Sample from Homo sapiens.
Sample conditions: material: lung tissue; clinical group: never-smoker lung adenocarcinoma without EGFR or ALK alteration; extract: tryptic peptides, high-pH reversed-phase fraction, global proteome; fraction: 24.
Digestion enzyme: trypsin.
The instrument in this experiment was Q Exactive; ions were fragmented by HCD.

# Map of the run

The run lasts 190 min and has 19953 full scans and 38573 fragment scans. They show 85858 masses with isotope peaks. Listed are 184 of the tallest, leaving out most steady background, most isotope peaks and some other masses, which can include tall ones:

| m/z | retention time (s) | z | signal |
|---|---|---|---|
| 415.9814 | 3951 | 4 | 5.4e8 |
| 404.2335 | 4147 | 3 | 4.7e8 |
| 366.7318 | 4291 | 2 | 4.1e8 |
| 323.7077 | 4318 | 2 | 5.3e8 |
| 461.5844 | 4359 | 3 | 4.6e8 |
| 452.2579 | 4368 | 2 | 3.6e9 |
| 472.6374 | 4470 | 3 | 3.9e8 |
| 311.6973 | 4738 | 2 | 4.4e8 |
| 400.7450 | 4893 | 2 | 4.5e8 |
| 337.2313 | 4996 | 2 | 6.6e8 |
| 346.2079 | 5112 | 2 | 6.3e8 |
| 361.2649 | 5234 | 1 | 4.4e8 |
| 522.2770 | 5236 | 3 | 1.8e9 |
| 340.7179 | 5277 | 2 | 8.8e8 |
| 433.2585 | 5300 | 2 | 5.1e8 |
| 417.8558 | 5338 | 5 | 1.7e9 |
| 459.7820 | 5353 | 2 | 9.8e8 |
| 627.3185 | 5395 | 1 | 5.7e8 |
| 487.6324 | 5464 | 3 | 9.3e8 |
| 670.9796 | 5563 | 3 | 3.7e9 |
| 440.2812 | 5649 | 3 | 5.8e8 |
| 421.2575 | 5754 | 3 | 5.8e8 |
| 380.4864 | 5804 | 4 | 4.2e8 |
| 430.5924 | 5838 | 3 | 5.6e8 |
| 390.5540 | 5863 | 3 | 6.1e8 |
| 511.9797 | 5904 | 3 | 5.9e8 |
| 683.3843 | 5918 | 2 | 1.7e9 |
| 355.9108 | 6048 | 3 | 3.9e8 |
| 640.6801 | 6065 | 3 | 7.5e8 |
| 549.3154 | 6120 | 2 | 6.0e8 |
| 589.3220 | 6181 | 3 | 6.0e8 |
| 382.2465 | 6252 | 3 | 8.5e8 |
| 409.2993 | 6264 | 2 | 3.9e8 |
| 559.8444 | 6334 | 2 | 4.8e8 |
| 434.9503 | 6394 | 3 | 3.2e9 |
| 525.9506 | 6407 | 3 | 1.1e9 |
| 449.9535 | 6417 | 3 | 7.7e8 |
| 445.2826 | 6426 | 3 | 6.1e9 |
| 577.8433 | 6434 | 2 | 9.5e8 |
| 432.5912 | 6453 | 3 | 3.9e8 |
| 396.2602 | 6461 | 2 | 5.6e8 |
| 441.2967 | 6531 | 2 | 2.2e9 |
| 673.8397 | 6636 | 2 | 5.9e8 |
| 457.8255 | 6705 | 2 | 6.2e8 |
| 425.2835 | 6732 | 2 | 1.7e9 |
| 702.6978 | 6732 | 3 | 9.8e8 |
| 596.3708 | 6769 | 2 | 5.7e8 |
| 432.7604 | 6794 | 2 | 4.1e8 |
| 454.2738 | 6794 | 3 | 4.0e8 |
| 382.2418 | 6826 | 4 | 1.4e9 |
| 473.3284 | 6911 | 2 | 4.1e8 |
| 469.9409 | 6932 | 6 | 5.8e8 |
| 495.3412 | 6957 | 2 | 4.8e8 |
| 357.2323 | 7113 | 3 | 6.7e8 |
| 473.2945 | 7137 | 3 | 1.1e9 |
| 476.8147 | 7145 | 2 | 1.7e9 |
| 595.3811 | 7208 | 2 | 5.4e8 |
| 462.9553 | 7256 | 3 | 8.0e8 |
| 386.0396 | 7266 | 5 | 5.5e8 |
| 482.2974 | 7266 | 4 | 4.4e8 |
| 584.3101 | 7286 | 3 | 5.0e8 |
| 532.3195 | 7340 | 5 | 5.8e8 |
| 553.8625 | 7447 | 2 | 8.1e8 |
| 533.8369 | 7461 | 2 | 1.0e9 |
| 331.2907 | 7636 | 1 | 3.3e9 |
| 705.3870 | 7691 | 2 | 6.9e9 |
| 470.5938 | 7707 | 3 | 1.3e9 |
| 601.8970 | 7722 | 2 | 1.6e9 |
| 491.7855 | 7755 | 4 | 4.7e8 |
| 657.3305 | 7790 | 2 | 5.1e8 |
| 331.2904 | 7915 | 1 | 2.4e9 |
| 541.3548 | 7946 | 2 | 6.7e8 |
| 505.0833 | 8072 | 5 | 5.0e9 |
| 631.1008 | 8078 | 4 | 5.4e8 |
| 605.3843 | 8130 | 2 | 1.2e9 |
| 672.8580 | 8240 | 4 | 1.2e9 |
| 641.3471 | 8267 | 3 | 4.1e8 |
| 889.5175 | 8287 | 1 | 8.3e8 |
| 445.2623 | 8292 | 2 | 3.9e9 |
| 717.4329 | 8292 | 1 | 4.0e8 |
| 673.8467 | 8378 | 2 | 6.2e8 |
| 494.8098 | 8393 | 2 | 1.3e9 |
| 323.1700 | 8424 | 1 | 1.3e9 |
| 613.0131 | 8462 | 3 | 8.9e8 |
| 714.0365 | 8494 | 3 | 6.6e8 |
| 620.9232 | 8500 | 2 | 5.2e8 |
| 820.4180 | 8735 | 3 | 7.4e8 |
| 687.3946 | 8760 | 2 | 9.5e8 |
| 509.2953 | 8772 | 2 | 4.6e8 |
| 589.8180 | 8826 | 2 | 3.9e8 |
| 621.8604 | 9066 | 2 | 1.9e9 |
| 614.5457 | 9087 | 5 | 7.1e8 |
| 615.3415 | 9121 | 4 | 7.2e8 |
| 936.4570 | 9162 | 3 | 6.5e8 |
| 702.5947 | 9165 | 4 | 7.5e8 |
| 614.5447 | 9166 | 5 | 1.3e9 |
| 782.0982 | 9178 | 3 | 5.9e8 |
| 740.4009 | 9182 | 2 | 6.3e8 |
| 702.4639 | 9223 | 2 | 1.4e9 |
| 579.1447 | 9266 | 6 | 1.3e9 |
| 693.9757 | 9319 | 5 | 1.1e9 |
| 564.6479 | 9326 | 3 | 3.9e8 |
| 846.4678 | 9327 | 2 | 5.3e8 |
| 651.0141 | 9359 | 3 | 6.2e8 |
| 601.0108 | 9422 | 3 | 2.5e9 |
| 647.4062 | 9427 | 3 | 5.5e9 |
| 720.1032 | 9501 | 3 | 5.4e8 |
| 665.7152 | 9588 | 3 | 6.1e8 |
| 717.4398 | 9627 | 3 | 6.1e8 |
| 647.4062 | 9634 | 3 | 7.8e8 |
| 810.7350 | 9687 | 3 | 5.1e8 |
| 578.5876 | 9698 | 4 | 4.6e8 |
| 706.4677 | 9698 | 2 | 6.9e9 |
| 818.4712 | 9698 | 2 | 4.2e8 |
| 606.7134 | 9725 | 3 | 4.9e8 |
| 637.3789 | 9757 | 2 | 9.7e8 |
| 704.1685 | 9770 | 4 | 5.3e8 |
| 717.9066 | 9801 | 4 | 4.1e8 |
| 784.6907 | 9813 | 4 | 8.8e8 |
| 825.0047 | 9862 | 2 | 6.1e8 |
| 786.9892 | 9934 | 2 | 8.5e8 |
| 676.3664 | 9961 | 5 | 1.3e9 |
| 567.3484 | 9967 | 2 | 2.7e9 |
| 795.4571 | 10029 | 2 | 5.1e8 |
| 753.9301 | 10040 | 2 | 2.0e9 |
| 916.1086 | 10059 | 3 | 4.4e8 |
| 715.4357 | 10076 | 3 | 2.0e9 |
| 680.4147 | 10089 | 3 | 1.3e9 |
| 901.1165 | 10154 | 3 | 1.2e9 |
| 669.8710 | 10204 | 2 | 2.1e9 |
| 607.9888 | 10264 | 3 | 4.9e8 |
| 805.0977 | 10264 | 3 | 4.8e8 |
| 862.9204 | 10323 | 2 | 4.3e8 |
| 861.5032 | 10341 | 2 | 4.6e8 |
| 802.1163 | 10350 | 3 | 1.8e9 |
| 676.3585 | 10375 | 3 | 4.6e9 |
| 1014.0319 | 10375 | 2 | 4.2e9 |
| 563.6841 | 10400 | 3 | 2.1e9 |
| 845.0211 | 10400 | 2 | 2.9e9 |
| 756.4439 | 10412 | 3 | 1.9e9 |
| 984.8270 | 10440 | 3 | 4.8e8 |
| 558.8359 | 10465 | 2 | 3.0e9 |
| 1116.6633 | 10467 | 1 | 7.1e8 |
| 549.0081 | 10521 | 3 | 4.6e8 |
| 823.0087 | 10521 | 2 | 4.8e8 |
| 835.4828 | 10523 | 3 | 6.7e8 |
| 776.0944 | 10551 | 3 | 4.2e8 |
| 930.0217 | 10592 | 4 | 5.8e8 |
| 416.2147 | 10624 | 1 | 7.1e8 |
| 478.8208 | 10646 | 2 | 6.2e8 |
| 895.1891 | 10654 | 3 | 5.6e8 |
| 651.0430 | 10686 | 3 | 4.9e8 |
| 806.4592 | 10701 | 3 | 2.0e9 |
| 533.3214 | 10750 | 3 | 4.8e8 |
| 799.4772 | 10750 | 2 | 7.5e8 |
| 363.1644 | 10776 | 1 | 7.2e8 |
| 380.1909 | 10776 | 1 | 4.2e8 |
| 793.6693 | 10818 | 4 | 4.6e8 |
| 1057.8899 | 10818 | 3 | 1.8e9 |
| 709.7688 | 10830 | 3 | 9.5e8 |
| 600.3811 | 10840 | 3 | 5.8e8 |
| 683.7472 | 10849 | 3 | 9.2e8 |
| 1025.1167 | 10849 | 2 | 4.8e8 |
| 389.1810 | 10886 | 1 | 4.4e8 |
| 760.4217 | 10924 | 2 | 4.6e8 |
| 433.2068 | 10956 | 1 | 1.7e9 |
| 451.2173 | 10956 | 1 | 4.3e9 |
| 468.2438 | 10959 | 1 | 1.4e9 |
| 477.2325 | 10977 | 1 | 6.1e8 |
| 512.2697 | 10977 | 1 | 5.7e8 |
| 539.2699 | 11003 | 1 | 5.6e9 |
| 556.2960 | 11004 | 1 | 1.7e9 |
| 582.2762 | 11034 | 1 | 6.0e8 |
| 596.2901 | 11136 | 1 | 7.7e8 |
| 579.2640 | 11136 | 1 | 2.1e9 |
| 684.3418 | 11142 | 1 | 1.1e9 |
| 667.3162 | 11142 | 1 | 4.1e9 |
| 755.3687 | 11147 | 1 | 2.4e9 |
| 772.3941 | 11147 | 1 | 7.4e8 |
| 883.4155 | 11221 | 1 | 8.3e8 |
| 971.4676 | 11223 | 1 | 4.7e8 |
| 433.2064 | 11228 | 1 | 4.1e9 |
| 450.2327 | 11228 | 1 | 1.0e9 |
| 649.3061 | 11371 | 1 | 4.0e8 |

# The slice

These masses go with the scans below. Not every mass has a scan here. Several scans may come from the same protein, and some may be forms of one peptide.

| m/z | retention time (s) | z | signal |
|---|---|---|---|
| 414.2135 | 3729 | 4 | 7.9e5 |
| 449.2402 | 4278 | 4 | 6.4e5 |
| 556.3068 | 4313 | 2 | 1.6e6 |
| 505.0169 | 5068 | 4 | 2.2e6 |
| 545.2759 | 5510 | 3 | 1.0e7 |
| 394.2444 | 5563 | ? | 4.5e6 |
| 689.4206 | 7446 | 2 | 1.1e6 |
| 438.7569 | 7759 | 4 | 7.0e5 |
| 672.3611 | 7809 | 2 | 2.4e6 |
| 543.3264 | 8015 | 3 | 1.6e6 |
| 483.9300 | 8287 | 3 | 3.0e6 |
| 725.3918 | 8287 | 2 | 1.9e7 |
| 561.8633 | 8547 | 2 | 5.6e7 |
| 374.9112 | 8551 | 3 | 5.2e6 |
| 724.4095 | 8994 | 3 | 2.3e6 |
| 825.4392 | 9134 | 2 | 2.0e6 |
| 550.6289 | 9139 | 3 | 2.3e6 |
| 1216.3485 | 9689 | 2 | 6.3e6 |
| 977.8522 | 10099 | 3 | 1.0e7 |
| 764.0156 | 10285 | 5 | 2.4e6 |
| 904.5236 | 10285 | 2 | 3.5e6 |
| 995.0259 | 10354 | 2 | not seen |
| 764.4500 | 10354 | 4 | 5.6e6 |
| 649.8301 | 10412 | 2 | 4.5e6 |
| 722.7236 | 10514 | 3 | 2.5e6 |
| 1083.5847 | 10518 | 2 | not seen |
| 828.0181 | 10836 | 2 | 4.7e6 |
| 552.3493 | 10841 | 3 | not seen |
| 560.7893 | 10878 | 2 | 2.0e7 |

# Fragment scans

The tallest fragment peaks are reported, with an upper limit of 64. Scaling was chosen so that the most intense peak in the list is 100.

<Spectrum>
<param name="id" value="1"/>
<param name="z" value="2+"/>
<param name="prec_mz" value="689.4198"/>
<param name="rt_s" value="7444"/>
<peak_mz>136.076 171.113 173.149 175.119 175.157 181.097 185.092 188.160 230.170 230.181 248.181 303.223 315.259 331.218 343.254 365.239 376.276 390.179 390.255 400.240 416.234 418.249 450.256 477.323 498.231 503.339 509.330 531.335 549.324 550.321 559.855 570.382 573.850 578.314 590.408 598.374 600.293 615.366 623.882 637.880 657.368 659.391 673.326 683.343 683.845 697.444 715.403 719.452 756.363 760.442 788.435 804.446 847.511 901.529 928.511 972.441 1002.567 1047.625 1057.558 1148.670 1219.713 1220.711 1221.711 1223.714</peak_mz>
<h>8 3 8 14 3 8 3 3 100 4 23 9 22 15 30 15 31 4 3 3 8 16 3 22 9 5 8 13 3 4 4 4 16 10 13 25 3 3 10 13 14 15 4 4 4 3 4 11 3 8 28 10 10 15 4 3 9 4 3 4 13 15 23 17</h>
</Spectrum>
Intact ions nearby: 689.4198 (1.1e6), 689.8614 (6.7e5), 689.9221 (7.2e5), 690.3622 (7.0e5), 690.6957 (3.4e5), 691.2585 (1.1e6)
Fragment assignments: 230.170 [whole tag], 303.223 [a1], 331.218 [b1], 376.276 [y1], 390.255 [a2], 400.240 [b2-H2O], 418.249 [b2], 477.323 [y2], 503.339 [a3], 531.335 [b3], 590.408 [y3], 659.391 [b4], 719.452 [y4], 760.442 [a5], 788.435 [b5], 847.511 [y5], 1002.567 [b7], 1047.625 [y7]
Possible identities:
#1 (+229.16)-TSLQEITK(+229.16) (prob. 99%)

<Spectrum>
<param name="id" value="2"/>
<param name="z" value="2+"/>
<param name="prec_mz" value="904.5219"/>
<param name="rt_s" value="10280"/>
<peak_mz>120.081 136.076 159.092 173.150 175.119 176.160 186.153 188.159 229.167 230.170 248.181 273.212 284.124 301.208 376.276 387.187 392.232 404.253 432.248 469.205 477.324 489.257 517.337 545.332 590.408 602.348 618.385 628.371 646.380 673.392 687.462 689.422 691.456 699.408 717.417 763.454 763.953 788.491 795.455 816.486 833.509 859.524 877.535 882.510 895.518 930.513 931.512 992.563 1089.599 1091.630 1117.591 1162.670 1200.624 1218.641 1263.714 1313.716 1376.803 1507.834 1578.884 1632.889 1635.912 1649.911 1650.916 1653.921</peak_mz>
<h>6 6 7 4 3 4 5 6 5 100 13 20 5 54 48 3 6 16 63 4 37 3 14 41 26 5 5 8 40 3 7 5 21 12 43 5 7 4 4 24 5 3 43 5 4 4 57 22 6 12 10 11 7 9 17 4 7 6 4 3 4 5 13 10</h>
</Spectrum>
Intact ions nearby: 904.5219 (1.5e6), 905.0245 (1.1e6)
Fragment assignments: 159.092 [Imm-W], 230.170 [whole tag], 273.212 [a1], 301.208 [b1], 376.276 [y1], 387.187 [internal TAVD], 404.253 [a2], 432.248 [b2], 477.324 [y2], 517.337 [a3], 545.332 [b3], 590.408 [y3], 618.385 [a4], 628.371 [b4-H2O], 646.380 [b4], 689.422 [a5], 691.456 [y4], 699.408 [b5-H2O], 717.417 [b5], 788.491 [a6], 816.486 [b6], 859.524 [y5-H2O], 877.535 [y5], 895.518 [precursor-H2O++], 931.512 [b7], 992.563 [y6], 1089.599 [a8], 1091.630 [y7], 1117.591 [b8], 1162.670 [y8], 1200.624 [b9-H2O], 1218.641 [b9], 1263.714 [y9], 1313.716 [b10-H2O], 1376.803 [y10], 1507.834 [y11]
Possible identities:
#1 (+229.16)-AMLTAVDWTLTK(+229.16) (prob. 99%)

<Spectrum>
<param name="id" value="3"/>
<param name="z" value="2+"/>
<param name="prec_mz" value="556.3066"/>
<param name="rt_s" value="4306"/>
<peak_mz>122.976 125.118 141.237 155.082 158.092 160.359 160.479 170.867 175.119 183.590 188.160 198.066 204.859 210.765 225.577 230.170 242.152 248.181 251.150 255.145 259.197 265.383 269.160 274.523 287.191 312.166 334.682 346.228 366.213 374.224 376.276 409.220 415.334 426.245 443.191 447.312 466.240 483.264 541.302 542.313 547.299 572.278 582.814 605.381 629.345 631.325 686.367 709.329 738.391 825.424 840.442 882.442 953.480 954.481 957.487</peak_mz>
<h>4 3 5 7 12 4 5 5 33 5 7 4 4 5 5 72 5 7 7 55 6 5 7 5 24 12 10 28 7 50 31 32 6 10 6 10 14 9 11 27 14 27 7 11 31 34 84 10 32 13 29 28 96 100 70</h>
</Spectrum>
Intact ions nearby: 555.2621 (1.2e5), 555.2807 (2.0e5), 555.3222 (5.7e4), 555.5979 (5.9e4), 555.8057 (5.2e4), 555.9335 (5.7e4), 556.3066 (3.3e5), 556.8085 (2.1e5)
Fragment assignments: 155.082 [internal GP], 158.092 [y1-NH3], 175.119 [y1], 230.170 [whole tag], 255.145 [y2-NH3], 259.197 [a1], 287.191 [b1], 312.166 [y3-NH3], 346.228 [a2], 374.224 [b2], 409.220 [y4-NH3], 426.245 [y4], 466.240 [y5-NH3], 483.264 [y5], 542.313 [b4], 547.299 [precursor-H2O++], 629.345 [b5], 686.367 [b6], 738.391 [y8], 825.424 [y9], 840.442 [b8]
Possible identities:
#1 (+229.16)-GSPASGPGPR (prob. 99%)

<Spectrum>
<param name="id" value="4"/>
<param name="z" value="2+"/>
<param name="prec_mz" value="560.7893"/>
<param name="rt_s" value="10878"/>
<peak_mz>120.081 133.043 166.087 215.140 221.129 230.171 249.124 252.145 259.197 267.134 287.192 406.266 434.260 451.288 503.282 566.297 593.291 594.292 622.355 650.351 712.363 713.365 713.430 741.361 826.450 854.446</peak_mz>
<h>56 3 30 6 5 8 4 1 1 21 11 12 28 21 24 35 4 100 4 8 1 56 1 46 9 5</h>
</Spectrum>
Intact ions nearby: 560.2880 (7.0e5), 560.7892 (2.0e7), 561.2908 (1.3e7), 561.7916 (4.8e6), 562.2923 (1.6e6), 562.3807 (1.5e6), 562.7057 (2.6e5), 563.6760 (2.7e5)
Fragment assignments: 120.081 [Imm-F], 133.043 [Imm-C(cam)], 166.087 [y1], 215.140 [internal IT], 230.171 [whole tag], 249.124 [y2-H2O], 259.197 [a1], 267.134 [y2], 287.192 [b1], 406.266 [a2], 434.260 [b2], 566.297 [a3], 594.292 [b3], 713.365 [a4], 741.361 [b4], 826.450 [a5], 854.446 [b5]
Possible identities:
#1 (+229.16)-GFC(+57.02)FITF (prob. 99%)

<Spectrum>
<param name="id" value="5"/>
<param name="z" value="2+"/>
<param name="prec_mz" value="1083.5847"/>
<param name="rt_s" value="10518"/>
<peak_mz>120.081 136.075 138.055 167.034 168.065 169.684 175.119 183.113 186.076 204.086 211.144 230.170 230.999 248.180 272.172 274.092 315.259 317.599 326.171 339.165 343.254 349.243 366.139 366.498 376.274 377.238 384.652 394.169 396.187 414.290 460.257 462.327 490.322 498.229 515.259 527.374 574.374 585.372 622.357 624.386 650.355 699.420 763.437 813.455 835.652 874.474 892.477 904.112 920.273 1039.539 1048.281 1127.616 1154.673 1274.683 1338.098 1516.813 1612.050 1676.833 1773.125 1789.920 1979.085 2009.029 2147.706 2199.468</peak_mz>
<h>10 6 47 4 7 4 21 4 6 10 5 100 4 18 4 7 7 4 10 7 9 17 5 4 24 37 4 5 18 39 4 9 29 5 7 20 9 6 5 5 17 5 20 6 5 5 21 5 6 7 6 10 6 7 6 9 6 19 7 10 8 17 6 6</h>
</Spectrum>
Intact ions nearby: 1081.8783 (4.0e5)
Fragment assignments: 120.081 [Imm-F], 175.119 [y1], 230.170 [whole tag], 349.243 [a1], 377.238 [b1], 462.327 [a2], 490.322 [b2], 585.372 [y5], 622.357 [a3], 650.355 [b3], 699.420 [y6], 763.437 [b4], 813.455 [y7], 874.474 [b5-H2O], 892.477 [b5], 1039.539 [b6], 1127.616 [y10], 1274.683 [y11], 1516.813 [y13], 1676.833 [y14], 1789.920 [y15]
Possible identities:
#1 (+229.16)-FLC(+57.02)LEFSQVNNPLISR (prob. 99%)

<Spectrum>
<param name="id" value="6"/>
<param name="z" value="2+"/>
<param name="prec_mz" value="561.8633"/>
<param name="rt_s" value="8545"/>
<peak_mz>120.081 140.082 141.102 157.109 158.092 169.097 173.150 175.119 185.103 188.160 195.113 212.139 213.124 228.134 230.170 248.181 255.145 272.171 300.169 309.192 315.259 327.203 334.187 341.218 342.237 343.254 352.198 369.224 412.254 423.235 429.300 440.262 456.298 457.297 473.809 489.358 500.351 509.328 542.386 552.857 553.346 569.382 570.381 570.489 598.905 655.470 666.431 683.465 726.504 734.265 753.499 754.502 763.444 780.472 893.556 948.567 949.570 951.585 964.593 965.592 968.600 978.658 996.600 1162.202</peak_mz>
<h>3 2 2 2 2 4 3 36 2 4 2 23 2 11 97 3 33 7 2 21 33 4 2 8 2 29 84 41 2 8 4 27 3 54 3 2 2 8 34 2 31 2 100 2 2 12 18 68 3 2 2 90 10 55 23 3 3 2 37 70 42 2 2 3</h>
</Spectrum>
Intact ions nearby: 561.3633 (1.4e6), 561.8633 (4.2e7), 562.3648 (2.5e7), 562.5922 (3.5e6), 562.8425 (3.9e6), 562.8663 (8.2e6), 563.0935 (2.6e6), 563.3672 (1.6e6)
Fragment assignments: 141.102 [internal AP-CO], 157.109 [y1-H2O], 158.092 [y1-NH3], 169.097 [internal AP], 175.119 [y1], 195.113 [internal PP], 228.134 [internal NL], 230.170 [whole tag], 255.145 [y2-NH3], 272.171 [y2], 315.259 [a1], 341.218 [internal NLI], 343.254 [b1], 352.198 [y3-NH3], 369.224 [y3], 412.254 [internal NLIA], 423.235 [y4-NH3], 429.300 [a2], 440.262 [y4], 457.297 [b2], 542.386 [a3], 552.857 [precursor-H2O++], 553.346 [y5], 570.381 [b3], 655.470 [a4], 666.431 [y6], 683.465 [b4], 726.504 [a5], 754.502 [b5], 763.444 [y7-NH3], 780.472 [y7]
Possible identities:
#1 (+229.16)-INLIAPPR (prob. 99%)

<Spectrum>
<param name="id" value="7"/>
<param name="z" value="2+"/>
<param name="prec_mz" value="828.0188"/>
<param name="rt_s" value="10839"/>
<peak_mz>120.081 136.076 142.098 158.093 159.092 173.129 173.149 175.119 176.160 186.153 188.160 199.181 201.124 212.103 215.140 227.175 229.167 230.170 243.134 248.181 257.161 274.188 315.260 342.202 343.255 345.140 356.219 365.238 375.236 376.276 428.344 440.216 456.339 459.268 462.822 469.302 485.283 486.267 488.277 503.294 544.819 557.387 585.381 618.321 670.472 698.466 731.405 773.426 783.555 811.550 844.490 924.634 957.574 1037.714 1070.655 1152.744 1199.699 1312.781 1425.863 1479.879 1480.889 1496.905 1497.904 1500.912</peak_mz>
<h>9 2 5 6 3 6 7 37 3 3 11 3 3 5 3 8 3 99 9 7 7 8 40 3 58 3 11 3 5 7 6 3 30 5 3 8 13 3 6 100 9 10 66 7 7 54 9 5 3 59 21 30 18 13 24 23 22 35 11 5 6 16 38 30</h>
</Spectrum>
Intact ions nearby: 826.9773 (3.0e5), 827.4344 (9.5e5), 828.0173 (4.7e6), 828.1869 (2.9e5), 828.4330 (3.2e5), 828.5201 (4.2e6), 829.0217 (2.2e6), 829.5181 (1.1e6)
Fragment assignments: 158.093 [y1-NH3], 173.129 [internal TV-CO], 175.119 [y1], 199.181 [internal LI-CO], 201.124 [internal TV], 215.140 [internal LE-CO], 227.175 [internal LI], 230.170 [whole tag], 243.134 [internal LE], 257.161 [y2-NH3], 274.188 [y2], 315.260 [a1], 342.202 [internal LLD], 343.255 [b1], 345.140 [internal DQT], 356.219 [internal LEL], 375.236 [y3], 428.344 [a2], 456.339 [b2], 469.302 [internal LELI], 485.283 [y4-H2O], 486.267 [y4-NH3], 503.294 [y4], 557.387 [a3], 585.381 [b3], 618.321 [y5], 670.472 [a4], 698.466 [b4], 731.405 [y6], 783.555 [a5], 811.550 [b5], 844.490 [y7], 924.634 [b6], 957.574 [y8], 1037.714 [b7], 1070.655 [y9], 1152.744 [b8], 1199.699 [y10], 1312.781 [y11]
Possible identities:
#1 (+229.16)-LLELILLDQTVR (prob. 99%)

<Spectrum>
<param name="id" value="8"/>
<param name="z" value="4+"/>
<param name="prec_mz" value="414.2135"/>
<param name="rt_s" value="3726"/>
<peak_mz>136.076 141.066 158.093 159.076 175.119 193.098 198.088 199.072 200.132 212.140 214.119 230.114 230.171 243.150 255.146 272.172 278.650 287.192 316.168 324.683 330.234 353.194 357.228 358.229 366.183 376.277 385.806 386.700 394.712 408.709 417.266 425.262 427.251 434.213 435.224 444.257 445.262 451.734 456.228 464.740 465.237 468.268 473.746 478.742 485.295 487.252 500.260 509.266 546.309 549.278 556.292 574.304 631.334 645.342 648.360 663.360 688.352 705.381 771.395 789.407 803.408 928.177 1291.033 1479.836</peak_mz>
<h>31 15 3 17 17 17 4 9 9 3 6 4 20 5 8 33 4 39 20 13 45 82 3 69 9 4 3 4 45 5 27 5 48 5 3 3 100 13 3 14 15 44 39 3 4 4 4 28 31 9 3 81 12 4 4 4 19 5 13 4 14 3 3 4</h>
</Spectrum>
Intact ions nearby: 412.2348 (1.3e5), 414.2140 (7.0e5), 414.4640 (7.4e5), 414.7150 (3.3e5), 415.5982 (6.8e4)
Fragment assignments: 136.076 [Imm-Y], 141.066 [internal AS-H2O], 158.093 [y1-NH3], 159.076 [internal AS], 175.119 [y1], 230.171 [whole tag], 243.150 [y4++], 255.146 [y2-NH3], 272.172 [y2], 287.192 [b1], 316.168 [y5-NH3++], 324.683 [y5++], 330.234 [a2], 353.194 [y6++], 358.229 [b2], 394.712 [y7-H2O++], 417.266 [a3], 427.251 [b3-H2O], 434.213 [internal GYGR], 445.262 [b3], 468.268 [y4-NH3], 485.295 [y4], 556.292 [b4-NH3], 631.334 [y5-NH3], 648.360 [y5], 688.352 [y6-NH3], 705.381 [y6], 789.407 [y7-NH3]
Possible identities:
#1 (+229.16)-GASQAGM(+15.99)TGYGRPR (prob. 99%)

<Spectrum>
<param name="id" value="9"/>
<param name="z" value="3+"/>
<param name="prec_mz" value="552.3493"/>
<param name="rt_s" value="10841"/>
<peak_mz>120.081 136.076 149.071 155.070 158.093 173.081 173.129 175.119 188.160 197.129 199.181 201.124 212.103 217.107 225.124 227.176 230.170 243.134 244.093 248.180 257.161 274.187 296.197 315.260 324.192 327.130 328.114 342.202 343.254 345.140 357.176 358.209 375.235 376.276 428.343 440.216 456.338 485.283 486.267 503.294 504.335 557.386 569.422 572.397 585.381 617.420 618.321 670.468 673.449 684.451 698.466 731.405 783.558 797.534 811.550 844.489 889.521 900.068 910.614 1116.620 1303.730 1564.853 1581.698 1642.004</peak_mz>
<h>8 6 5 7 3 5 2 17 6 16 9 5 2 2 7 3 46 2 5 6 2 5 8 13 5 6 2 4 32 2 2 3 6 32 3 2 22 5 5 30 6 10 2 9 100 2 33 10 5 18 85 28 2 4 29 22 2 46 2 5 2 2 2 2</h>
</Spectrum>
The same neutral mass as scan 7, at another charge and at about the same time. Shared peaks include that scan's b5, y1, y2, y3, y4, y5, y6 and y7.
Fragment assignments: 158.093 [y1-NH3], 173.129 [internal TV-CO], 175.119 [y1], 199.181 [internal LI-CO], 201.124 [internal TV], 225.124 [internal LE-H2O], 227.176 [internal LI], 230.170 [whole tag], 243.134 [internal LE], 244.093 [internal DQ], 257.161 [y2-NH3], 274.187 [y2], 315.260 [a1], 327.130 [internal DQT-H2O], 342.202 [internal LLD], 343.254 [b1], 345.140 [internal DQT], 357.176 [internal LDQ], 358.209 [y3-NH3], 375.235 [y3], 428.343 [a2], 456.338 [b2], 485.283 [y4-H2O], 486.267 [y4-NH3], 503.294 [y4], 557.386 [a3], 585.381 [b3], 618.321 [y5], 670.468 [a4], 698.466 [b4], 731.405 [y6], 783.558 [a5], 811.550 [b5], 844.489 [y7]
Possible identities:
#1 (+229.16)-LLELILLDQTVR (prob. 99%)

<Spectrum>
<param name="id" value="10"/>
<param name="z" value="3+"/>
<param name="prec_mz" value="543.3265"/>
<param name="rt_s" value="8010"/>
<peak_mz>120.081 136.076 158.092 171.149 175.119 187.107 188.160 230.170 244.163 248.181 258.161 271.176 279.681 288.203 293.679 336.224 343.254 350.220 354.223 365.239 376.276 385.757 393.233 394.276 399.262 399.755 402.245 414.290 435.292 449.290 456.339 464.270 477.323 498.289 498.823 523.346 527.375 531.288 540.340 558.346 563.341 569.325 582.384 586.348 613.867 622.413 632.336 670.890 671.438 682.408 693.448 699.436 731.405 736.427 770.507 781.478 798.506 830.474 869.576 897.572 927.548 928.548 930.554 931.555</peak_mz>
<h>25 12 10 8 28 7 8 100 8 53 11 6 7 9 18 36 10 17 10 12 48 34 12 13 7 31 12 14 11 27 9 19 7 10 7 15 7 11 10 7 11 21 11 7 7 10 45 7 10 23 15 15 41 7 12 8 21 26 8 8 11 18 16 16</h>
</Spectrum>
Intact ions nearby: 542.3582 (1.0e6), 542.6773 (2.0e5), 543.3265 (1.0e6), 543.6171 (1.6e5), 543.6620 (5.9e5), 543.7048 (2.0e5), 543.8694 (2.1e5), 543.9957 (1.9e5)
Fragment assignments: 158.092 [y1-NH3], 175.119 [y1], 230.170 [whole tag], 258.161 [b2++], 271.176 [y2-NH3], 288.203 [y2], 293.679 [b3++], 350.220 [b4++], 399.262 [internal VVVT], 399.755 [b5++], 402.245 [y3], 449.290 [b6++], 498.289 [b2-NH3], 498.823 [b7++], 531.288 [y4], 540.340 [b8-H2O++], 569.325 [b3-NH3], 586.348 [b3], 613.867 [b9++], 632.336 [y5], 670.890 [b10++], 671.438 [a4], 682.408 [b4-NH3], 699.436 [b4], 731.405 [y6], 770.507 [a5], 781.478 [b5-NH3], 798.506 [b5], 830.474 [y7], 869.576 [a6], 897.572 [b6]
Possible identities:
#1 (+229.16)-REALVVVTENLR (prob. 99%)

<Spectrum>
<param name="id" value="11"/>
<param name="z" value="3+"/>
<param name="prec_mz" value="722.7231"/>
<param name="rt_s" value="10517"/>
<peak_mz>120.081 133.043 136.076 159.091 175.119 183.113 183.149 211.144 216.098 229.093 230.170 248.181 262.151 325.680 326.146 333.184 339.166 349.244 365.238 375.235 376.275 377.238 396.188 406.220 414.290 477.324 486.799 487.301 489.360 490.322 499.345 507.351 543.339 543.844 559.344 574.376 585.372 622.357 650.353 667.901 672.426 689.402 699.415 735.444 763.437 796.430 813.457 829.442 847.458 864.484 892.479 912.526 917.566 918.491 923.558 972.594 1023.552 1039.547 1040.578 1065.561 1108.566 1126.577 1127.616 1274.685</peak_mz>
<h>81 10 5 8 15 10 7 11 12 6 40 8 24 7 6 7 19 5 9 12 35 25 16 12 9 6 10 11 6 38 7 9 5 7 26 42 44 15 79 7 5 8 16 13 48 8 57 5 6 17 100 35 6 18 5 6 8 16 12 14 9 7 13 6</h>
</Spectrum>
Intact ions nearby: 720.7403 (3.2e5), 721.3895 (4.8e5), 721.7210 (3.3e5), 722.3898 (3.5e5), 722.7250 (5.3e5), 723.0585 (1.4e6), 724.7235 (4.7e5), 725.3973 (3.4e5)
The same neutral mass as scan 5, at another charge and at about the same time. Shared peaks include that scan's b5, b6, y1, y5, y6, y7, y10 and y11.
Fragment assignments: 120.081 [Imm-F], 133.043 [Imm-C(cam)], 175.119 [y1], 183.149 [internal PL-CO], 211.144 [internal PL], 216.098 [internal SQ], 229.093 [internal NN], 230.170 [whole tag], 262.151 [y2], 326.146 [internal NNP], 349.244 [a1], 375.235 [y3], 377.238 [b1], 490.322 [b2], 585.372 [y5], 622.357 [a3], 650.353 [b3], 699.415 [y6], 735.444 [a4], 763.437 [b4], 796.430 [y7-NH3], 813.457 [y7], 864.484 [a5], 892.479 [b5], 912.526 [y8], 1023.552 [y9-NH3], 1039.547 [b6], 1040.578 [y9], 1108.566 [b7-H2O], 1126.577 [b7], 1127.616 [y10], 1274.685 [y11]
Possible identities:
#1 (+229.16)-FLC(+57.02)LEFSQVNNPLISR (prob. 99%)

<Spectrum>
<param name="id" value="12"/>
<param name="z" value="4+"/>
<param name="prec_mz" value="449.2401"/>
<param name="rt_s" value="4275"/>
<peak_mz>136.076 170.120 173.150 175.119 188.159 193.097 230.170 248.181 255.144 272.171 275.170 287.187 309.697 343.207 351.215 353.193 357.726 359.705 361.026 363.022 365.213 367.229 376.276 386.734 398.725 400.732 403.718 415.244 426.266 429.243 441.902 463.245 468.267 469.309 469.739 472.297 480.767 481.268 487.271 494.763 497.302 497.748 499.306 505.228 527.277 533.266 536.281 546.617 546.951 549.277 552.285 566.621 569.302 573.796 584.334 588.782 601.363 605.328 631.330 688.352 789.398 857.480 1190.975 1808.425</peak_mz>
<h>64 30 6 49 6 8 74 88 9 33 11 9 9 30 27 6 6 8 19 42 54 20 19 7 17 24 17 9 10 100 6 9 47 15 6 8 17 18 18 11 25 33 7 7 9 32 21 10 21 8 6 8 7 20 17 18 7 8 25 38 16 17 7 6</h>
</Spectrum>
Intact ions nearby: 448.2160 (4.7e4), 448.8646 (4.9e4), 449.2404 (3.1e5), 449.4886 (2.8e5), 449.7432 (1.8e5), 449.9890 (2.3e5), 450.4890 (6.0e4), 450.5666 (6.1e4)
Against scan 8, the neutral mass is about 140.11 Da heavier. Shared peaks include scan 8's y1, y2 and y6++.
Fragment assignments: 136.076 [Imm-Y], 175.119 [y1], 230.170 [whole tag], 255.144 [y2-NH3], 272.171 [y2], 353.193 [y6++], 365.213 [b5++], 400.732 [b6++], 403.718 [y7++], 426.266 [b2-NH3], 429.243 [b7++], 468.267 [y4-NH3], 494.763 [b8++], 497.302 [b3-NH3], 497.748 [y9++], 533.266 [y10++], 536.281 [b9-H2O++], 573.796 [b10++], 584.334 [b4-NH3], 588.782 [y11-NH3++], 601.363 [b4], 631.330 [y5-NH3], 688.352 [y6-NH3], 789.398 [y7-NH3], 857.480 [b7]
Possible identities:
#1 (+229.16)-RGASQAGMTGYGRPR (prob. 99%)

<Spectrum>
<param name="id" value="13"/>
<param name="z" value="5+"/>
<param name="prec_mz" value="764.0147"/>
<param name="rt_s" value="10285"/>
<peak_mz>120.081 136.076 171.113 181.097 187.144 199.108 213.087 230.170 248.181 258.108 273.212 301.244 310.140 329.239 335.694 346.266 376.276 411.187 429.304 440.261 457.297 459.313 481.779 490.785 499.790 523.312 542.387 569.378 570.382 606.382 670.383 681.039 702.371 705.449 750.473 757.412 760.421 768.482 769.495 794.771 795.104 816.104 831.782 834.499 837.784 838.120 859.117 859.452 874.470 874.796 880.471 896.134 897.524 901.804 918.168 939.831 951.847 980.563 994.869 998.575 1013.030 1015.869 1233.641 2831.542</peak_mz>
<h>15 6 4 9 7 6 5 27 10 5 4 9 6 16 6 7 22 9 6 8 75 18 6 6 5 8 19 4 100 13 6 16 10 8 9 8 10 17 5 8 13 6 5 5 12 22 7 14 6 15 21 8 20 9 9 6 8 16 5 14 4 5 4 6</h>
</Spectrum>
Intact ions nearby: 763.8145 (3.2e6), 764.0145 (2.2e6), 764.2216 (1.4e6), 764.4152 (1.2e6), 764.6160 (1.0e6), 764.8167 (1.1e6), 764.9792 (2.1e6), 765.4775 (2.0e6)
Fragment assignments: 120.081 [Imm-F], 171.113 [internal PT-CO], 181.097 [internal PT-H2O], 199.108 [internal PT], 230.170 [whole tag], 258.108 [internal QE], 301.244 [a1], 329.239 [b1], 335.694 [y3++], 376.276 [y1], 429.304 [a2], 457.297 [b2], 459.313 [y2-CH4SO], 523.312 [y2], 542.387 [a3], 570.382 [b3], 606.382 [y3-CH4SO], 670.383 [y3], 702.371 [y15+++], 705.449 [y4-CH4SO], 750.473 [b5-H2O], 768.482 [b5], 816.104 [y18+++], 859.117 [y19+++], 859.452 [y19+++ isotope], 897.524 [b6], 901.804 [y20+++], 998.575 [b7], 1015.869 [b24+++]
Possible identities:
#1 (+229.16)-VQLPTETLQELLDLHRDSEREAIEVFM(+15.99)K(+229.16) at M+2 (prob. 55%)
#2 (+229.16)-VQLPTETLQ(+0.98)ELLDLHRDSEREAIEVFM(+15.99)K(+229.16) at M+1 (prob. 40%)
The extra dalton could be deamidation or an isotope peak.

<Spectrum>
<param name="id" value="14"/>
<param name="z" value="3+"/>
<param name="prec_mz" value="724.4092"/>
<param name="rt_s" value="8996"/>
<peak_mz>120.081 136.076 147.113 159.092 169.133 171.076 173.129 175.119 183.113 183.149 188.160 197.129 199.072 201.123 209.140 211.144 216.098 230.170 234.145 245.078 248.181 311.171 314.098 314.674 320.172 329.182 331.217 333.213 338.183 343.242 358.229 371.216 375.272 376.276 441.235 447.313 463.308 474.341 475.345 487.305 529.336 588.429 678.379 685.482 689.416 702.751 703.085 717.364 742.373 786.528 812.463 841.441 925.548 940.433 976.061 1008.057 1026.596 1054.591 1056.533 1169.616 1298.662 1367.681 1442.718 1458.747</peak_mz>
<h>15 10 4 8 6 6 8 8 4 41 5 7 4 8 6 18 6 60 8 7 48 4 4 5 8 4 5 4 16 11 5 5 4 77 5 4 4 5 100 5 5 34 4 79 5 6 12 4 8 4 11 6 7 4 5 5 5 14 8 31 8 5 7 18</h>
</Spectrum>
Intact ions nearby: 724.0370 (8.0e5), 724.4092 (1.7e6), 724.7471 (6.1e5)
Fragment assignments: 173.129 [a2], 183.113 [b2-H2O], 183.149 [internal PI-CO], 201.123 [b2], 211.144 [internal PI], 216.098 [internal SQ], 230.170 [whole tag], 245.078 [internal ED], 311.171 [b3-H2O], 329.182 [b3], 343.242 [y4++], 376.276 [y1], 475.345 [y2], 588.429 [y3], 685.482 [y4], 786.528 [y5], 812.463 [b7], 925.548 [b8], 1026.596 [a9], 1054.591 [b9], 1169.616 [b10], 1298.662 [b11], 1367.681 [b12-H2O]
Possible identities:
#1 LSQVLRDLEDESTPIVK(+229.16) (prob. 99%)

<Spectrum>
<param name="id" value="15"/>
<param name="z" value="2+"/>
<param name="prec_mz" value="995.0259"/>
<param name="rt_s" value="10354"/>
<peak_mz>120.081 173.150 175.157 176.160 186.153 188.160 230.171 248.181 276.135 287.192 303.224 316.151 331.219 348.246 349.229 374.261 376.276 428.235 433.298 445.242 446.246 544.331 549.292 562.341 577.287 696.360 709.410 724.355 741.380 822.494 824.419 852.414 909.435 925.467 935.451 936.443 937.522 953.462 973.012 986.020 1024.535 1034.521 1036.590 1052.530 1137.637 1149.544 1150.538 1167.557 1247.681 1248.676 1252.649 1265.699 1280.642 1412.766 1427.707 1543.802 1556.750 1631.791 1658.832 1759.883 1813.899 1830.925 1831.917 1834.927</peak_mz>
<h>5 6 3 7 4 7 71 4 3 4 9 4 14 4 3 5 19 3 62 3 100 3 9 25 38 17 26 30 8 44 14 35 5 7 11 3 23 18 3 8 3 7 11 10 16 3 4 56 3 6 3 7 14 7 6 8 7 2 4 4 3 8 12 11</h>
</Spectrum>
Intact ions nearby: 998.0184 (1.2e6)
Fragment assignments: 120.081 [Imm-F], 230.171 [whole tag], 276.135 [internal FQ], 303.224 [a1], 316.151 [internal TVD], 331.219 [b1], 376.276 [y1], 428.235 [b2-H2O], 433.298 [y2], 446.246 [b2], 544.331 [y3-H2O], 549.292 [a3], 562.341 [y3], 577.287 [b3], 696.360 [a4], 709.410 [y4], 724.355 [b4], 822.494 [y5], 824.419 [a5], 852.414 [b5], 925.467 [a6], 935.451 [b6-H2O], 936.443 [b6-NH3], 937.522 [y6], 953.462 [b6], 986.020 [precursor-H2O++], 1024.535 [a7], 1034.521 [b7-H2O], 1036.590 [y7], 1052.530 [b7], 1137.637 [y8], 1149.544 [b8-H2O], 1150.538 [b8-NH3], 1167.557 [b8], 1247.681 [y9-H2O], 1248.676 [y9-NH3], 1252.649 [a9], 1265.699 [y9], 1280.642 [b9], 1412.766 [y10], 1427.707 [b10], 1543.802 [y11], 1556.750 [b11], 1658.832 [y12]
Possible identities:
#1 (+229.16)-TDMFQTVDLFEGK(+229.16) (prob. 99%)

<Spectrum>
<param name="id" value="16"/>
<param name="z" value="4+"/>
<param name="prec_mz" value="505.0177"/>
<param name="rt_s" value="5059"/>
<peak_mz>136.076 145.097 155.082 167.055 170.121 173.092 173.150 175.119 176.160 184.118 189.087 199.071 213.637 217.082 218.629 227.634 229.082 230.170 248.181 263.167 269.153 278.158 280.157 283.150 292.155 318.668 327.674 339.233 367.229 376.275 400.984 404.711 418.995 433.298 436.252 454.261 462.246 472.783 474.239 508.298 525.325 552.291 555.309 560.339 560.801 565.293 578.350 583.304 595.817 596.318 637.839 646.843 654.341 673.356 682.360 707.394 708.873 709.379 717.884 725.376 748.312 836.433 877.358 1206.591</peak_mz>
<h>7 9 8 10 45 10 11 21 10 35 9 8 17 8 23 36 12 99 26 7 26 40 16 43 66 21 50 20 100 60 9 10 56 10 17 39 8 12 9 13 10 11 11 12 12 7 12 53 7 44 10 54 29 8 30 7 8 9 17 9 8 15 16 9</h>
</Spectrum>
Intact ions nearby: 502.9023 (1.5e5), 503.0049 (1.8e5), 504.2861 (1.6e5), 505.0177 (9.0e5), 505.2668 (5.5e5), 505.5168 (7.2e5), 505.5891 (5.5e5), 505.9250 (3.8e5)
Fragment assignments: 145.097 [internal AT-CO], 155.082 [internal AT-H2O], 173.092 [internal AT], 184.118 [b1++], 189.087 [internal SE-CO], 199.071 [internal SE-H2O], 217.082 [internal SE], 218.629 [b2-H2O++], 227.634 [b2++], 230.170 [whole tag], 283.150 [b3-H2O++], 292.155 [b3++], 318.668 [b4-H2O++], 327.674 [b4++], 339.233 [a1], 367.229 [b1], 376.275 [y1], 404.711 [b6-H2O++], 436.252 [b2-H2O], 454.261 [b2], 552.291 [y6-NH3++], 555.309 [a3], 560.339 [y2-H2O], 560.801 [y6++], 565.293 [b3-H2O], 578.350 [y2], 583.304 [b3], 596.318 [y7++], 637.839 [y8-H2O++], 646.843 [y8++], 654.341 [b4], 673.356 [y9-H2O++], 682.360 [y9++], 707.394 [y3], 708.873 [y10-H2O++], 709.379 [y10-H2O++ isotope], 717.884 [y10++], 725.376 [b5], 836.433 [y4]
Possible identities:
#1 (+229.16)-HSEAATAQREEW(+15.99)K(+229.16) (prob. 90%)

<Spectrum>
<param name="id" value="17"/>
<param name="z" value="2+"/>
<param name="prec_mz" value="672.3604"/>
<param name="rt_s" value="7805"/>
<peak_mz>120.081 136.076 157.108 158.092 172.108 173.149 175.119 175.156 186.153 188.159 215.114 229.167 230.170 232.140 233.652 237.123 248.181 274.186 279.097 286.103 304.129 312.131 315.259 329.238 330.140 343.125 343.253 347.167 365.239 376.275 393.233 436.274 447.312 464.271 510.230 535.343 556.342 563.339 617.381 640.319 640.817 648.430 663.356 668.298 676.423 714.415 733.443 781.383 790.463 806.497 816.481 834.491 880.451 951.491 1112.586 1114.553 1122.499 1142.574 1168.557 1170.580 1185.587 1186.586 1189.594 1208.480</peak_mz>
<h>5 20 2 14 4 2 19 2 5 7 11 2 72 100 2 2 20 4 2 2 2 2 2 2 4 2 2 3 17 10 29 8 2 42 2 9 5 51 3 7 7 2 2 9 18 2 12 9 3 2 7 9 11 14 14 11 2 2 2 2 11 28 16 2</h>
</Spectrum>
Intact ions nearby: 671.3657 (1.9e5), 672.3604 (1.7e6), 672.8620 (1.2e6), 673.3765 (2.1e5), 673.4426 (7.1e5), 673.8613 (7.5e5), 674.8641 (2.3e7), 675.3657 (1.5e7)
Fragment assignments: 136.076 [Imm-Y], 157.108 [y1-H2O], 158.092 [y1-NH3], 175.119 [y1], 215.114 [y2-NH3], 230.170 [whole tag], 232.140 [y2], 279.097 [internal YD], 330.140 [y3-NH3], 347.167 [y3], 365.239 [a1], 393.233 [b1], 436.274 [a2], 464.271 [b2], 510.230 [y4], 535.343 [a3], 563.339 [b3], 648.430 [a4], 663.356 [precursor-H2O++], 668.298 [y6], 676.423 [b4], 733.443 [b5], 781.383 [y7], 806.497 [a6], 816.481 [b6-H2O], 834.491 [b6], 880.451 [y8], 951.491 [y9], 1112.586 [b8]
Possible identities:
#1 (+229.16)-YAVIGTYDGR (prob. 99%)

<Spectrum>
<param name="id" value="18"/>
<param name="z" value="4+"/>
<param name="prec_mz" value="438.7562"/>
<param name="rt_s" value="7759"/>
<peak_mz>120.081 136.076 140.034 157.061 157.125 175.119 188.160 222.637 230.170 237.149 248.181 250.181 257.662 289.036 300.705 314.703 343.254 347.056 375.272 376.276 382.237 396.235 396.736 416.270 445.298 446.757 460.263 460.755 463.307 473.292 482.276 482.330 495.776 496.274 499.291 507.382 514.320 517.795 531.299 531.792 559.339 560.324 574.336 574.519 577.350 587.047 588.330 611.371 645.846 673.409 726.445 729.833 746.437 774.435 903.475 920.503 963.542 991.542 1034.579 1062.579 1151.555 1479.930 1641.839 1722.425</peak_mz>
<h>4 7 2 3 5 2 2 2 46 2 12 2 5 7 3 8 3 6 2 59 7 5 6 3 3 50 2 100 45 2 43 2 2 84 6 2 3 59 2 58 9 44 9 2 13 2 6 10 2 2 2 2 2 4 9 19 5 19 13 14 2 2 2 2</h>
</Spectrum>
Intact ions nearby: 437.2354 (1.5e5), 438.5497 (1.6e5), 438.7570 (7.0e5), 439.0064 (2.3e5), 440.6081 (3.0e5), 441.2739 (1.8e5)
Fragment assignments: 136.076 [Imm-Y], 230.170 [whole tag], 250.181 [b2++], 314.703 [b3++], 343.254 [b1], 376.276 [y1], 396.235 [b4++], 445.298 [y2-H2O], 460.755 [b5++], 463.307 [y2], 482.330 [b2-NH3], 496.274 [b6++], 531.792 [b7++], 559.339 [y3-H2O], 560.324 [y3-NH3], 577.350 [y3], 588.330 [b8++], 611.371 [b3-NH3], 673.409 [y4-NH3], 774.435 [b4-NH3], 903.475 [b5-NH3], 920.503 [b5], 963.542 [a6], 991.542 [b6], 1034.579 [a7], 1062.579 [b7]
Possible identities:
#1 (+229.16)-LREYEAALNSK(+229.16) (prob. 99%)

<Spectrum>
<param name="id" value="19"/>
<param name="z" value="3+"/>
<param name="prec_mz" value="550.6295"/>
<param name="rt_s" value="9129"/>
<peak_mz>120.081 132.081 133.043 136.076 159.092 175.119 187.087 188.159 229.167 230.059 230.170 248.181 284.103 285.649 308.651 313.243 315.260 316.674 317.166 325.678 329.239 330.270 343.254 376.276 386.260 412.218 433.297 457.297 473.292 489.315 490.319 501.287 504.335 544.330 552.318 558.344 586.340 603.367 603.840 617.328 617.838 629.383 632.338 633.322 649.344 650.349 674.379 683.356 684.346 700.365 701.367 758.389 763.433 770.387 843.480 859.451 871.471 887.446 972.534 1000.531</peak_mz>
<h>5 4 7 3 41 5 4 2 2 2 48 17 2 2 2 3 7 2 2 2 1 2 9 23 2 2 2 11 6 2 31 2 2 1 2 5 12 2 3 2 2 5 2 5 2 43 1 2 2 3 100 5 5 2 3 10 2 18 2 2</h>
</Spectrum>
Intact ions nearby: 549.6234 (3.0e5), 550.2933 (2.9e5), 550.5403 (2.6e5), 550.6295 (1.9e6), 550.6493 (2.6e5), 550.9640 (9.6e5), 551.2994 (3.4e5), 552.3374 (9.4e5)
Fragment assignments: 133.043 [Imm-C(cam)], 159.092 [Imm-W], 230.170 [whole tag], 315.260 [a1], 317.166 [y3-NH3++], 325.678 [y3++], 343.254 [b1], 376.276 [y1], 457.297 [b2], 473.292 [y2-NH3], 490.319 [y2], 558.344 [a3], 586.340 [b3], 632.338 [y3-H2O], 633.322 [y3-NH3], 650.349 [y3], 683.356 [b4-H2O], 684.346 [b4-NH3], 701.367 [b4], 763.433 [y4], 859.451 [a5], 887.446 [b5], 972.534 [a6], 1000.531 [b6]
Possible identities:
#1 (+229.16)-INEDWLC(+57.02)NK(+229.16) (prob. 99%)

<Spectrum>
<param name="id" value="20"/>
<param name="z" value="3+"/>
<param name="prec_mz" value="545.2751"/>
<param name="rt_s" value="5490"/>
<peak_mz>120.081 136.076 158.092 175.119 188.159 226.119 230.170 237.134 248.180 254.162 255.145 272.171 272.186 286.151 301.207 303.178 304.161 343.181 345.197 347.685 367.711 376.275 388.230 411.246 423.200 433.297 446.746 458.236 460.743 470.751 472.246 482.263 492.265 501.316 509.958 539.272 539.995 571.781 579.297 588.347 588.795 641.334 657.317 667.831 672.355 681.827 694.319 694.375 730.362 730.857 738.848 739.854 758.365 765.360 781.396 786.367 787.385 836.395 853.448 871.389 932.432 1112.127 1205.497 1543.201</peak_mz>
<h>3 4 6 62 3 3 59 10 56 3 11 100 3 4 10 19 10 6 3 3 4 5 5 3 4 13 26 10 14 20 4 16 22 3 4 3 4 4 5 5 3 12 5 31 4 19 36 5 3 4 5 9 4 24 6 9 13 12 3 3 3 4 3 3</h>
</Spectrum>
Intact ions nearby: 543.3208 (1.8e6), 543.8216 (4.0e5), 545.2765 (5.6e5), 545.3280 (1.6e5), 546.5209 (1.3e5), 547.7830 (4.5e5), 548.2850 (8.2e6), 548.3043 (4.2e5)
Fragment assignments: 120.081 [Imm-F], 158.092 [y1-NH3], 175.119 [y1], 230.170 [whole tag], 254.162 [y2-H2O], 255.145 [y2-NH3], 272.171 [y2], 347.685 [y6-NH3++], 458.236 [y4], 470.751 [y9++], 492.265 [b2], 539.272 [precursor-H2O+++], 571.781 [y11++], 579.297 [b3], 588.795 [b9++], 681.827 [b11++], 694.319 [b4], 765.360 [b5], 781.396 [y7-NH3], 836.395 [b6]
Possible identities:
#1 (+229.16)-FDSDAASPRGEPR (prob. 99%)

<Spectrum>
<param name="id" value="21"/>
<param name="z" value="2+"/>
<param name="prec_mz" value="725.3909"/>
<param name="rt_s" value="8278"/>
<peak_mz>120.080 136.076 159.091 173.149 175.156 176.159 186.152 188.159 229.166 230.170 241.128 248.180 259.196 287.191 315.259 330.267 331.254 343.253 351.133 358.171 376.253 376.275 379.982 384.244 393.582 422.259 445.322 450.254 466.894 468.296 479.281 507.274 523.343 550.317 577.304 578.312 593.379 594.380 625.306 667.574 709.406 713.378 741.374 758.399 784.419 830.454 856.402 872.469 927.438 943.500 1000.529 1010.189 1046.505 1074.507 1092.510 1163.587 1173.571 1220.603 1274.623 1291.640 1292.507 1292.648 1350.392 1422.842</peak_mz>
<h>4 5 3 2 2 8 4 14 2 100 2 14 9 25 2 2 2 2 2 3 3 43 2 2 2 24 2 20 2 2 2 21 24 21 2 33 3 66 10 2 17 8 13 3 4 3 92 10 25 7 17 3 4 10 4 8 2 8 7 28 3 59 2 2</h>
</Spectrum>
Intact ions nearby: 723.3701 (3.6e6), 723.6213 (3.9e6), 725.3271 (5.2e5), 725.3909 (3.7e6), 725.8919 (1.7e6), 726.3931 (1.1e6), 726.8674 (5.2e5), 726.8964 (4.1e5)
Fragment assignments: 120.080 [Imm-F], 136.076 [Imm-Y], 230.170 [whole tag], 259.196 [a1], 287.191 [b1], 376.275 [y1], 422.259 [a2], 450.254 [b2], 479.281 [a3], 507.274 [b3], 523.343 [y2], 550.317 [a4], 578.312 [b4], 594.380 [y3], 709.406 [y4], 713.378 [a5], 741.374 [b5], 856.402 [b6], 872.469 [y5], 927.438 [b7], 943.500 [y6], 1000.529 [y7], 1046.505 [a8], 1074.507 [b8], 1163.587 [y8]
Possible identities:
#1 (+229.16)-GYGAYDAFK(+229.16) (prob. 99%)

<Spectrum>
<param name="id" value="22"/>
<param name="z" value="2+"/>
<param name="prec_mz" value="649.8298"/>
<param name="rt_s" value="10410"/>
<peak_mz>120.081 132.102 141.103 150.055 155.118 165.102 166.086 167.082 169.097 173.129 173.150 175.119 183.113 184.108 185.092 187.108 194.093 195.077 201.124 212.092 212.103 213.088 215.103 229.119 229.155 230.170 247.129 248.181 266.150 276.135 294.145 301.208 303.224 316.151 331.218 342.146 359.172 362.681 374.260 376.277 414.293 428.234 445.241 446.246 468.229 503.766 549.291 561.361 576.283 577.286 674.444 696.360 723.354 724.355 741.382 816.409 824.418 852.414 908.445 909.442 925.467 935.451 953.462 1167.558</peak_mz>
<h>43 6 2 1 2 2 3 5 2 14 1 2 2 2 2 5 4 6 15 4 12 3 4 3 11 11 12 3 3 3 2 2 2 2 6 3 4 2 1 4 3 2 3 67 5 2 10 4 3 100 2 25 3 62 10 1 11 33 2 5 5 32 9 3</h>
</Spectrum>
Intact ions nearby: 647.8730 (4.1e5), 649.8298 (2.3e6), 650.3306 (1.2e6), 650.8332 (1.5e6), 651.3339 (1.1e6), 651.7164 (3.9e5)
Against scan 15, the neutral mass is about 690.39 Da lighter. Shared peaks include that scan's b1, b2, b3, b4, b5, b6 and b8. Shifted by that mass: that scan's y5 to 132.102 (y1 here), y6 to 247.129 (y2 here).
Fragment assignments: 120.081 [Imm-F], 132.102 [y1], 173.129 [internal TV-CO], 183.113 [internal TV-H2O], 187.108 [internal VD-CO], 201.124 [internal TV], 215.103 [internal VD], 229.119 [y2-H2O], 230.170 [whole tag], 247.129 [y2], 276.135 [internal FQ], 303.224 [a1], 316.151 [internal TVD], 331.218 [b1], 428.234 [b2-H2O], 446.246 [b2], 549.291 [a3], 577.286 [b3], 696.360 [a4], 724.355 [b4], 824.418 [a5], 852.414 [b5], 925.467 [a6], 935.451 [b6-H2O], 953.462 [b6], 1167.558 [b8]
Possible identities:
#1 (+229.16)-TDMFQTVDL (prob. 99%)

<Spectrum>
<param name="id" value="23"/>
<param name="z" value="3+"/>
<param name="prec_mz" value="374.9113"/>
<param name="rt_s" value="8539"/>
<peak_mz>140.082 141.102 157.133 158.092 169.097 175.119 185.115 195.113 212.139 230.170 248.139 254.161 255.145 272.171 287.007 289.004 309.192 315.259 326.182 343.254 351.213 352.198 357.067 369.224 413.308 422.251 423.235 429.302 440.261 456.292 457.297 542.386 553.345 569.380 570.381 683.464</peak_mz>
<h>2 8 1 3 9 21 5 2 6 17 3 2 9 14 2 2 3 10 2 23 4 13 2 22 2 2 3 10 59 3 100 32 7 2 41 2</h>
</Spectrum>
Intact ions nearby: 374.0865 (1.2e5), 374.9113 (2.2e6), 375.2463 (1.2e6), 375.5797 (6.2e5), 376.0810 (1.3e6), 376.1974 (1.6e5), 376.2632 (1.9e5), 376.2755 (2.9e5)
The same neutral mass as scan 6, at another charge and at about the same time. The peaks in common include that scan's b2, b3, b4, y1, y2, y3, y4 and y5.
Fragment assignments: 141.102 [internal AP-CO], 158.092 [y1-NH3], 169.097 [internal AP], 175.119 [y1], 185.115 [y3++], 195.113 [internal PP], 230.170 [whole tag], 254.161 [y2-H2O], 255.145 [y2-NH3], 272.171 [y2], 315.259 [a1], 343.254 [b1], 351.213 [y3-H2O], 352.198 [y3-NH3], 369.224 [y3], 422.251 [y4-H2O], 423.235 [y4-NH3], 429.302 [a2], 440.261 [y4], 457.297 [b2], 542.386 [a3], 553.345 [y5], 570.381 [b3], 683.464 [b4]
Possible identities:
#1 (+229.16)-INLIAPPR (prob. 99%)

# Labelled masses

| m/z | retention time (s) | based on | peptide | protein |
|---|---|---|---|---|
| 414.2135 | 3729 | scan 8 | (+229.16)-GASQAGM(+15.99)TGYGRPR | TAGLN |
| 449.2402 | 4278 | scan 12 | (+229.16)-RGASQAGMTGYGRPR | TAGLN |
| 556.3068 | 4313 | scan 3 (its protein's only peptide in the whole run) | (+229.16)-GSPASGPGPR | TK2 (rests on one peptide) |
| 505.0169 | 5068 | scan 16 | (+229.16)-HSEAATAQREEW(+15.99)K(+229.16) | HNRNPD |
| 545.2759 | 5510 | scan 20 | (+229.16)-FDSDAASPRGEPR | HLA-C |
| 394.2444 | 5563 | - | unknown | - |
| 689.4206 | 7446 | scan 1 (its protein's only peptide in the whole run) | (+229.16)-TSLQEITK(+229.16) | TANC2 (rests on one peptide) |
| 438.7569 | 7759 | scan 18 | (+229.16)-LREYEAALNSK(+229.16) | LMNB1 |
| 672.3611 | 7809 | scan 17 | (+229.16)-YAVIGTYDGR | WDR44 |
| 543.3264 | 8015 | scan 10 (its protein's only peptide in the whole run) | (+229.16)-REALVVVTENLR | IFT140 (rests on one peptide) |
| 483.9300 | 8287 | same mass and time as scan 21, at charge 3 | (+229.16)-GYGAYDAFK(+229.16) | EIF2S1 |
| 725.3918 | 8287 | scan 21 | (+229.16)-GYGAYDAFK(+229.16) | EIF2S1 |
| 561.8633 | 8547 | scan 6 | (+229.16)-INLIAPPR | EIF2S1 |
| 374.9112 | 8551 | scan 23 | (+229.16)-INLIAPPR | EIF2S1 |
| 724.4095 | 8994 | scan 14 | LSQVLRDLEDESTPIVK(+229.16) | ATP13A1 |
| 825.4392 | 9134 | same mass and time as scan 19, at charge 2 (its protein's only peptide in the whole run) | (+229.16)-INEDWLC(+57.02)NK(+229.16) | RBM10 (rests on one peptide) |
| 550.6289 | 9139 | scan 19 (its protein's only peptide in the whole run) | (+229.16)-INEDWLC(+57.02)NK(+229.16) | RBM10 (rests on one peptide) |
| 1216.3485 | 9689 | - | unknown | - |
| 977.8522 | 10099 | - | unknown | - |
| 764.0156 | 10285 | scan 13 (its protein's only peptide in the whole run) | (+229.16)-VQLPTETLQELLDLHRDSEREAIEVFM(+15.99)K(+229.16) at M+2 (uncertain) | GBP2 (rests on one peptide) |
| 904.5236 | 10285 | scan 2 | (+229.16)-AMLTAVDWTLTK(+229.16) | ATP13A1 |
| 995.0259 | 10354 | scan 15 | (+229.16)-TDMFQTVDLFEGK(+229.16) | TAGLN |
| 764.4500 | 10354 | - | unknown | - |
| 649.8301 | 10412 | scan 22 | (+229.16)-TDMFQTVDL | TAGLN |
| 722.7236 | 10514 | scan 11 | (+229.16)-FLC(+57.02)LEFSQVNNPLISR | COQ5 |
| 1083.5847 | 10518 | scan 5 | (+229.16)-FLC(+57.02)LEFSQVNNPLISR | COQ5 |
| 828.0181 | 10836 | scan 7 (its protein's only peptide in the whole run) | (+229.16)-LLELILLDQTVR | VIRMA (rests on one peptide) |
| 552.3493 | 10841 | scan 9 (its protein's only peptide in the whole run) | (+229.16)-LLELILLDQTVR | VIRMA (rests on one peptide) |
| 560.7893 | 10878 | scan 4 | (+229.16)-GFC(+57.02)FITF | HNRNPD |

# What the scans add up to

- Scans 2 and 14: 2 peptides of Endoplasmic reticulum transmembrane helix translocase (ATP13A1, Q9HD20). These scans cover residues 593-604 and 934-950 of its 1204 residues.
- Scans 4 and 16: 2 peptides of Heterogeneous nuclear ribonucleoprotein D0 (HNRNPD, Q14103). These scans cover residues 86-98 and 224-230 of its 355 residues.
- Scans 6, 21 and 23: 2 peptides of Eukaryotic translation initiation factor 2 subunit 1 (EIF2S1, P05198). These scans cover residues 146-154 and 227-234 of its 315 residues.
- Scans 8, 12, 15 and 22: 4 peptides of Transgelin (TAGLN, Q01995). These scans cover residues 109-121 and 183-197 of its 201 residues.